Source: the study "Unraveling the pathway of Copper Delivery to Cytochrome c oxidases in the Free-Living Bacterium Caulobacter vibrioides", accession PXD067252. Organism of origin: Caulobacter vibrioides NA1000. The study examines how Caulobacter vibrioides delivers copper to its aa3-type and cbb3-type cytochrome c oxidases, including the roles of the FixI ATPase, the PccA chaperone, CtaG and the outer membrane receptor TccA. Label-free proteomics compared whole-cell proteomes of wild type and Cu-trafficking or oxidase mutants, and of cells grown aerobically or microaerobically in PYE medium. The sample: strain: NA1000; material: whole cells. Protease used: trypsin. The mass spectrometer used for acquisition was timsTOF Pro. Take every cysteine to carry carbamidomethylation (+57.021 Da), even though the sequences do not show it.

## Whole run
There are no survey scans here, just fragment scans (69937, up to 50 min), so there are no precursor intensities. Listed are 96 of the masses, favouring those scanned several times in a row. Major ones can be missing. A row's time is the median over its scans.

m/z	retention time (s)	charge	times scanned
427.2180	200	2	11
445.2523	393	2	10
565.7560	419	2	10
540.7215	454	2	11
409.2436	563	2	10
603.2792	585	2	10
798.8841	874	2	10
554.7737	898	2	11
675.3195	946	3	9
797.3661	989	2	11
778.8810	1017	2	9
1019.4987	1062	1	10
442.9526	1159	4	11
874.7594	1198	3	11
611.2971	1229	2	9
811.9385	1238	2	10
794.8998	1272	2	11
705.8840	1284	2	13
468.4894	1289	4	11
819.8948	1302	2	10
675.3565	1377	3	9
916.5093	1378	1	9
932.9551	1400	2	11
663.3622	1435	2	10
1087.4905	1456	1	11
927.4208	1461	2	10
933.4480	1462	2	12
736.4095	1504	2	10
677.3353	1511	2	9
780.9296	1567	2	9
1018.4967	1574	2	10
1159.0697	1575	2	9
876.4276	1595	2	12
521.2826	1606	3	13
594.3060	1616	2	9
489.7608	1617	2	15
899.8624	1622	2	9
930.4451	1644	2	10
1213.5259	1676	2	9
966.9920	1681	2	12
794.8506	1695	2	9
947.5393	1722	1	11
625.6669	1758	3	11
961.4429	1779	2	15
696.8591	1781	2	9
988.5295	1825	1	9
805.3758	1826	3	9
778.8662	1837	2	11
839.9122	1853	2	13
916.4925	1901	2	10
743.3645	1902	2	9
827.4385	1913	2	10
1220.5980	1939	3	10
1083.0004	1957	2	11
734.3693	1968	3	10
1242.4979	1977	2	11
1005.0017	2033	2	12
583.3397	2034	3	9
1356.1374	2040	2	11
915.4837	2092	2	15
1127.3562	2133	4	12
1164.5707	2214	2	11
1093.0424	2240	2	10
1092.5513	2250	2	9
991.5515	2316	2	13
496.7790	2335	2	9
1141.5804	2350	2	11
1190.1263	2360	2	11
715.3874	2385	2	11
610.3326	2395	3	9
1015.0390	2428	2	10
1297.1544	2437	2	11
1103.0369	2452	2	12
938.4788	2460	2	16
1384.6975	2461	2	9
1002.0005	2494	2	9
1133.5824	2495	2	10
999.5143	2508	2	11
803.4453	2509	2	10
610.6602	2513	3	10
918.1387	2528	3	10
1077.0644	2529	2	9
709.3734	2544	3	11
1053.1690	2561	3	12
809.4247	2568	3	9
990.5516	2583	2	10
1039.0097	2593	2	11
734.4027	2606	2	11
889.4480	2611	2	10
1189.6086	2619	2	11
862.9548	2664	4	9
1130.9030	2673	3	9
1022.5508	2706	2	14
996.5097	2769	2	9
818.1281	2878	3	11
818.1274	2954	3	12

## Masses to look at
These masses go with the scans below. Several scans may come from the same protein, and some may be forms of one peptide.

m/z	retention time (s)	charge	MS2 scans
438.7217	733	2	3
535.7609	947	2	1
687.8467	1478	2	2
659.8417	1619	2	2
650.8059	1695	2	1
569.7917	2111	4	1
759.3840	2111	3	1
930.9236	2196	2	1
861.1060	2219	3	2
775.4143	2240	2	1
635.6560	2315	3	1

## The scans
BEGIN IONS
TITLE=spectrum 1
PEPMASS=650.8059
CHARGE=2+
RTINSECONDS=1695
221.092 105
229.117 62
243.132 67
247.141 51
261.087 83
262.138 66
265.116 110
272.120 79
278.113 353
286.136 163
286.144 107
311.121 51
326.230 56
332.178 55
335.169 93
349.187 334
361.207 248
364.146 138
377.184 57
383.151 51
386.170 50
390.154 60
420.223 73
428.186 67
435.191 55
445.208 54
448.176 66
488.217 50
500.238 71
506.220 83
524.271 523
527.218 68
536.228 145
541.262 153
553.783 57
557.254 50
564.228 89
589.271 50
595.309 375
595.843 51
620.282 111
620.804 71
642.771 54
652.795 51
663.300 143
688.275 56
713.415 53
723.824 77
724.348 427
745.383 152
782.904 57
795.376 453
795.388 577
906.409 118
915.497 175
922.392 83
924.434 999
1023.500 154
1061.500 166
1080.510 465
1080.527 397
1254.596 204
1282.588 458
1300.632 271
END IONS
Call: GYGVEAEAYVDK (0.99)
Annotation: 221.092 [b2], 229.117 [int VE], 262.138 [y2], 278.113 [b3], 349.187 [a4], 361.207 [y3], 377.184 [b4], 488.217 [b5-18], 506.220 [b5], 524.271 [y4], 595.309 [y5], 724.348 [y6], 795.388 [y7], 906.409 [y8-18], 922.392 [b9-18], 924.434 [y8], 1023.500 [y9], 1080.527 [y10]

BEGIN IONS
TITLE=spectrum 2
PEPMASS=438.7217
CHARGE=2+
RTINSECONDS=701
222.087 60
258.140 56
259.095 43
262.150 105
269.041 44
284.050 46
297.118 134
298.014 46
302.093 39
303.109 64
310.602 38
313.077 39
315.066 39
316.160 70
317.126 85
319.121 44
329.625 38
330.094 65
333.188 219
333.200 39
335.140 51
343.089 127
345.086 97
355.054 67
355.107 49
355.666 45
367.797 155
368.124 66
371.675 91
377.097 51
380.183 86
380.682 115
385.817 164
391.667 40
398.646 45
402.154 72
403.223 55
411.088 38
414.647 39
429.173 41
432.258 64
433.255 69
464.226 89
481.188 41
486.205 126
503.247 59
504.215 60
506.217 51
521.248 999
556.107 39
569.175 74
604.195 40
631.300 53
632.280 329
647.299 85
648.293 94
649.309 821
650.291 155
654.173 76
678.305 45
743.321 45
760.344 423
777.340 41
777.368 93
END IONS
Call: VQQGMASR (0.99)
Annotation: 262.150 [y2], 316.160 [y3-17], 317.126 [int QGM], 333.188 [y3], 380.183 [y7-18^2+], 464.226 [y4], 521.248 [y5], 631.300 [y6-18], 632.280 [y6-17], 649.309 [y6], 760.344 [y7-17], 777.368 [y7]

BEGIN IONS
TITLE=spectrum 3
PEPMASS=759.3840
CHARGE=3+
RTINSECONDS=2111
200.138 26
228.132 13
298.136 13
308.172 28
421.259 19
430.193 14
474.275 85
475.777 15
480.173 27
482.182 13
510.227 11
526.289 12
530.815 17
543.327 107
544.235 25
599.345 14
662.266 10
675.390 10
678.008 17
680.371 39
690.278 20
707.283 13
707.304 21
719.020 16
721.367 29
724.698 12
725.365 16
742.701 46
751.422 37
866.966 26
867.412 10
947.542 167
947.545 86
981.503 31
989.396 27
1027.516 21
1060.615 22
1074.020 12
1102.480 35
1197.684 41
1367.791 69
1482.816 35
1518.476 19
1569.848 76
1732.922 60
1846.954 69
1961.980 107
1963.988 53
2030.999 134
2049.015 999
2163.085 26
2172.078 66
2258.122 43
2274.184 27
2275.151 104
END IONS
Call: NISDNYSDGLHIPVAHPGLTR (0.99)
Annotation: 200.138 [a2], 228.132 [b2], 298.136 [b3-17], 308.172 [int GLH], 421.259 [int GLHI], 430.193 [b4], 474.275 [y9^2+], 480.173 [int SDNY], 530.815 [y10^2+], 543.327 [y5], 544.235 [b5], 599.345 [y11^2+], 675.390 [y13-18^2+], 690.278 [b6-17], 707.304 [b6], 721.367 [y20^3+], 751.422 [y7], 866.966 [y16^2+], 867.412 [b16^2+], 947.542 [y9], 981.503 [y18^2+], 1060.615 [y10], 1197.684 [y11], 1367.791 [y13], 1482.816 [y14], 1569.848 [y15], 1732.922 [y16], 1846.954 [y17], 1961.980 [y18], 2030.999 [y19-18], 2049.015 [y19]

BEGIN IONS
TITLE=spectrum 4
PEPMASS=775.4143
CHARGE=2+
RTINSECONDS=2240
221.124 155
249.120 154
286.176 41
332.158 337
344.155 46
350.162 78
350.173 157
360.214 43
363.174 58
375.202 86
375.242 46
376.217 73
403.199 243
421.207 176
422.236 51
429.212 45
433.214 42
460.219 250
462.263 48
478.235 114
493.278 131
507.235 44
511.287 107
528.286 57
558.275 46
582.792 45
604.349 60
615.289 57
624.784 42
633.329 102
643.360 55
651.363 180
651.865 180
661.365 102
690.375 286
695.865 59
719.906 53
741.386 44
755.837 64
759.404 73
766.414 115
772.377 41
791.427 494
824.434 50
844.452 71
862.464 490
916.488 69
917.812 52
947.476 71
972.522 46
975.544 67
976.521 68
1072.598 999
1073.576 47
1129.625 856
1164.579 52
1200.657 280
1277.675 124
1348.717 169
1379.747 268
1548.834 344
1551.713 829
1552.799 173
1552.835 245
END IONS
Call: TFTAGPLATSEVSLR (0.99)
Annotation: 249.120 [b2], 286.176 [int LAT], 332.158 [b3-18], 350.173 [b3], 375.242 [y3], 403.199 [b4-18], 421.207 [b4], 460.219 [b5-18], 478.235 [b5], 528.286 [y10-17^2+], 651.363 [y13^2+], 651.865 [y13^2+ iso1], 690.375 [y6], 741.386 [b8-18], 759.404 [b8], 766.414 [p-18^2+], 791.427 [y7], 844.452 [y8-18], 862.464 [y8], 947.476 [b10], 975.544 [y9], 1072.598 [y10], 1129.625 [y11], 1200.657 [y12]

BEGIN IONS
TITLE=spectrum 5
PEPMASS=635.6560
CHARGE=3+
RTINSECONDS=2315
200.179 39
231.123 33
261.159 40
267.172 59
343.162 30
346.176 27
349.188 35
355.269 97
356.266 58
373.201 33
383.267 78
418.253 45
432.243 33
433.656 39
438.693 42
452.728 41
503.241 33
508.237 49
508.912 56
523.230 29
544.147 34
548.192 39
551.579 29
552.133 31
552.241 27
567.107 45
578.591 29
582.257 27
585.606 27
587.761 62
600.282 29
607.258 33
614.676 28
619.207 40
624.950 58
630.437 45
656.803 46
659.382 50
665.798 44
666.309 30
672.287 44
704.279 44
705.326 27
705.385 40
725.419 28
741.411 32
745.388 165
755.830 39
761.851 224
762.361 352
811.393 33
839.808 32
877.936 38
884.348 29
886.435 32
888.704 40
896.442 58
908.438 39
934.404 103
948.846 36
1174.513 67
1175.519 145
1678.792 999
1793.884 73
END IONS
Call: LIGVPMRDDYPALDMAK (0.90)
Annotation: 349.188 [y3], 355.269 [a4], 373.201 [y7^2+], 383.267 [b4], 503.241 [y9-18^2+], 745.388 [y7], 761.851 [y13^2+], 811.393 [y14^2+], 896.442 [y16^2+], 908.438 [y8], 1678.792 [y15]

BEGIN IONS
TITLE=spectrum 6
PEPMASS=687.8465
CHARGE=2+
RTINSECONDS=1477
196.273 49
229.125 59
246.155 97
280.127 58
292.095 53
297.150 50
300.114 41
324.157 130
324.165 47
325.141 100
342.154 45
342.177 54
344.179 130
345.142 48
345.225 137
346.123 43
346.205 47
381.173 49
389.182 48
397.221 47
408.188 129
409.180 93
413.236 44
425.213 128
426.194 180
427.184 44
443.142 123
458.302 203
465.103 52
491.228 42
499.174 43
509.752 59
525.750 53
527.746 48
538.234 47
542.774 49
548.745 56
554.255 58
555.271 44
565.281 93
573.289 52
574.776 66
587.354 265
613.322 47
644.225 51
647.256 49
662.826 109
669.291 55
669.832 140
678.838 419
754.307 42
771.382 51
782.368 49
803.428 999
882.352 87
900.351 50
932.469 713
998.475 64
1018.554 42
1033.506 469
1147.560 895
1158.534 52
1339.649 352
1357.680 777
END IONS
Call: QVNTEDTELVAR (0.99)
Annotation: 246.155 [y2], 324.165 [b3-18], 342.177 [b3], 345.142 [int NTE], 345.225 [y3], 346.123 [int TED], 425.213 [b4-18], 426.194 [b4-17], 458.302 [y4], 554.255 [b5-18], 565.281 [y10-18^2+], 587.354 [y5], 669.291 [b6-18], 678.838 [p-18^2+], 803.428 [y7], 900.351 [b8-17], 932.469 [y8], 1033.506 [y9], 1147.560 [y10]

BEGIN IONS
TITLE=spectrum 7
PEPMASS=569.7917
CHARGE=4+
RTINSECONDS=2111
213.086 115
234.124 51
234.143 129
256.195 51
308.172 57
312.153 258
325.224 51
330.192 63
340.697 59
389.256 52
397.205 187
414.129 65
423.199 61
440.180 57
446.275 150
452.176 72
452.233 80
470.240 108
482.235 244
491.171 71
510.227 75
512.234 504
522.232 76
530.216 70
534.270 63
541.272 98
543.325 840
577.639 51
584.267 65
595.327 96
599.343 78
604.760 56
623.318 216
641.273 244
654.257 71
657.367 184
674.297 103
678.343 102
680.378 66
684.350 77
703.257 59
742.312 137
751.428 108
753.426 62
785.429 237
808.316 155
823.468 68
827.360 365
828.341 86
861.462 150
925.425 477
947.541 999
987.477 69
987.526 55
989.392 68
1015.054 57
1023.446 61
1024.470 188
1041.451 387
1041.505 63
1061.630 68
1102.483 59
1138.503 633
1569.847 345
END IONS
The same neutral mass as scan 3, in a different charge state and at about the same time. The peaks in common include that scan's y5, y7, y9, y11^2+ and y15.
Call: NISDNYSDGLHIPVAHPGLTR (0.90)
Annotation: 308.172 [int GLH], 340.697 [y6^2+], 389.256 [y3], 423.199 [int DGLH], 446.275 [y4], 543.325 [y5], 599.343 [y11^2+], 680.378 [y6], 751.428 [y7], 785.429 [y15^2+], 947.541 [y9], 1569.847 [y15]

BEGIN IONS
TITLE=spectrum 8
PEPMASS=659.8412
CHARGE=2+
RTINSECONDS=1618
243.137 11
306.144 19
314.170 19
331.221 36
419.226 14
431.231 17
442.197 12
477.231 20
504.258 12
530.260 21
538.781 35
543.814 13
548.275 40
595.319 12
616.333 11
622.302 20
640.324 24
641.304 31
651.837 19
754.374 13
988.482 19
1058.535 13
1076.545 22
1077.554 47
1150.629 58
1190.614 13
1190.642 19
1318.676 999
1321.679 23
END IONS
Call: EIAYALPDDRR (0.99)
Annotation: 243.137 [b2], 314.170 [b3], 331.221 [y2], 477.231 [b4], 530.260 [b5-18], 538.781 [y9^2+], 548.275 [b5], 595.319 [y10^2+], 640.324 [y5-18], 641.304 [y5-17], 754.374 [y6-17], 988.482 [b9], 1058.535 [y9-18], 1076.545 [y9], 1318.676 [p]

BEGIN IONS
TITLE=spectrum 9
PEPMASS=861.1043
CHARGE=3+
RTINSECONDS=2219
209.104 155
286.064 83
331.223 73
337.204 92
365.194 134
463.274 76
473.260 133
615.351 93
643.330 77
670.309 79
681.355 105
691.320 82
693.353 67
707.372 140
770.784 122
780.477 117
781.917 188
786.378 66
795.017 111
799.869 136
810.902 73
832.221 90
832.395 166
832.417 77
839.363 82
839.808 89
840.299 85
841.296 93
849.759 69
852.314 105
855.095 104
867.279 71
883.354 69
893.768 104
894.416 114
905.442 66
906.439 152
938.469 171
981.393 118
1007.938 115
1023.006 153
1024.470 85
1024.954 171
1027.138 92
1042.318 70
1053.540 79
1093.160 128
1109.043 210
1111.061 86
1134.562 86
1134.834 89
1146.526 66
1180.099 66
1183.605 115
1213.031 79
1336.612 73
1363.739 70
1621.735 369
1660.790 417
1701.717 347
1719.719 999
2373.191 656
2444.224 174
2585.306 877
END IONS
Call: HAGVDLLASVAADGSTDRDALTAQAR (0.60)
Annotation: 209.104 [b2], 365.194 [b4], 473.260 [b10-18^2+], 681.355 [y13^2+], 855.095 [p-18^3+], 894.416 [y18-17^2+], 938.469 [y19^2+], 1109.043 [y22^2+], 2373.191 [y24], 2444.224 [y25]

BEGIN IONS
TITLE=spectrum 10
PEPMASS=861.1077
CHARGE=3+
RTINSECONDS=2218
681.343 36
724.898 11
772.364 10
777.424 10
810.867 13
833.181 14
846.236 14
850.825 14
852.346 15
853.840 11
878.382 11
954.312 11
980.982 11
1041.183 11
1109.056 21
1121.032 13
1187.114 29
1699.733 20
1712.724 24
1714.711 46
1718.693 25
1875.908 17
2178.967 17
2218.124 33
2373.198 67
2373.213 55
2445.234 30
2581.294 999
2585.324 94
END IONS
Call: HAGVDLLASVAADGSTDRDALTAQAR (0.60)
Annotation: 681.343 [y13^2+], 777.424 [b8], 1109.056 [y22^2+], 1187.114 [y24^2+], 1875.908 [y19], 2373.198 [y24], 2581.294 [p]

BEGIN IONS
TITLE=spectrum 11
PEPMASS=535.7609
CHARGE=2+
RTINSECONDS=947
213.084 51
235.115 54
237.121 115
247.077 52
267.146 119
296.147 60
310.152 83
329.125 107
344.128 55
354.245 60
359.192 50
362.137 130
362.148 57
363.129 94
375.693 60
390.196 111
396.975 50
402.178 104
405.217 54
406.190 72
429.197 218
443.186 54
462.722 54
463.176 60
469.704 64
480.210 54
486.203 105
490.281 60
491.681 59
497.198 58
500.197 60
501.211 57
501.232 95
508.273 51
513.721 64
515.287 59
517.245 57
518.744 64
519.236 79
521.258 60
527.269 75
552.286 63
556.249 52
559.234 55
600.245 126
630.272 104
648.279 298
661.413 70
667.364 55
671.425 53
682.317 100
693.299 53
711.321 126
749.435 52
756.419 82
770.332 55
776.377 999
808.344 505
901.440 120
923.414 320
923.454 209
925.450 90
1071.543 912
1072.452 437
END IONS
Call: FFKEEQDK (0.99)
Annotation: 267.146 [a2], 390.196 [y3], 501.232 [y4-18], 519.236 [y4], 552.286 [b4], 630.272 [y5-18], 648.279 [y5], 776.377 [y6], 923.454 [y7]

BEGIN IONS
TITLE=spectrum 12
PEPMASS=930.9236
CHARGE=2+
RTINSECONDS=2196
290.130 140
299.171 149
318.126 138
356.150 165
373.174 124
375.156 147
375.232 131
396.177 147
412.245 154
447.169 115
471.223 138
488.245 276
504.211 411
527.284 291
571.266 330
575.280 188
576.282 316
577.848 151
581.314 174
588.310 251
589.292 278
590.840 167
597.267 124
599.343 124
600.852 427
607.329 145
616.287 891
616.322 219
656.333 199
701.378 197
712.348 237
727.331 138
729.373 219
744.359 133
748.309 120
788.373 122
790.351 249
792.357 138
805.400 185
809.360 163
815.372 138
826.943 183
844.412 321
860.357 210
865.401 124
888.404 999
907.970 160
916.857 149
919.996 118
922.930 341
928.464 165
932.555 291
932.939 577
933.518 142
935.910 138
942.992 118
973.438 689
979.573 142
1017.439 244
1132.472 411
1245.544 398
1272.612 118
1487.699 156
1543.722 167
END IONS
Call: MWGQLIDEPSESPSER (0.99)
Annotation: 290.130 [a2], 299.171 [int GQL], 318.126 [b2], 375.156 [b3], 471.223 [y4-17], 488.245 [y4], 575.280 [y5], 616.287 [b5], 701.378 [a6], 712.348 [b6-17], 729.373 [b6], 844.412 [b7], 865.401 [y15^2+], 888.404 [y8], 973.438 [b8], 1017.439 [y9], 1132.472 [y10], 1245.544 [y11], 1543.722 [y14]

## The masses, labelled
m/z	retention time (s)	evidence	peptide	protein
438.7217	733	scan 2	VQQGMASR	Ring hydroxylating dioxygenase, alpha-subunit (A0A0H3CB50)
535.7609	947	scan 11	FFKEEQDK	Ring hydroxylating dioxygenase, alpha-subunit (A0A0H3CB50)
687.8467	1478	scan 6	QVNTEDTELVAR	Ring hydroxylating dioxygenase, alpha-subunit (A0A0H3CB50)
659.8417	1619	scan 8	EIAYALPDDRR	Ring hydroxylating dioxygenase, alpha-subunit (A0A0H3CB50)
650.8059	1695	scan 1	GYGVEAEAYVDK	Ring hydroxylating dioxygenase, alpha-subunit (A0A0H3CB50)
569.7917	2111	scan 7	NISDNYSDGLHIPVAHPGLTR	Ring hydroxylating dioxygenase, alpha-subunit (A0A0H3CB50)
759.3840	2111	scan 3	NISDNYSDGLHIPVAHPGLTR	Ring hydroxylating dioxygenase, alpha-subunit (A0A0H3CB50)
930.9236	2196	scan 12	MWGQLIDEPSESPSER	Ring hydroxylating dioxygenase, alpha-subunit (A0A0H3CB50)
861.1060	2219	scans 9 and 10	HAGVDLLASVAADGSTDRDALTAQAR (uncertain)	Lysyl-tRNA synthetase (A0A0H3C7Q6), if the peptide is right
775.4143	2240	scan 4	TFTAGPLATSEVSLR	Ring hydroxylating dioxygenase, alpha-subunit (A0A0H3CB50)
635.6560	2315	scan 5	LIGVPMRDDYPALDMAK	Ring hydroxylating dioxygenase, alpha-subunit (A0A0H3CB50)

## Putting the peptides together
- Scans 1, 2, 3, 4, 5, 6, 7, 8, 11 and 12: 9 peptides of Ring hydroxylating dioxygenase, alpha-subunit (CCNA_03222, A0A0H3CB50). These scans cover residues 49-56, 138-154, 216-236, 241-268, 323-333 and 348-382 of its 404 residues.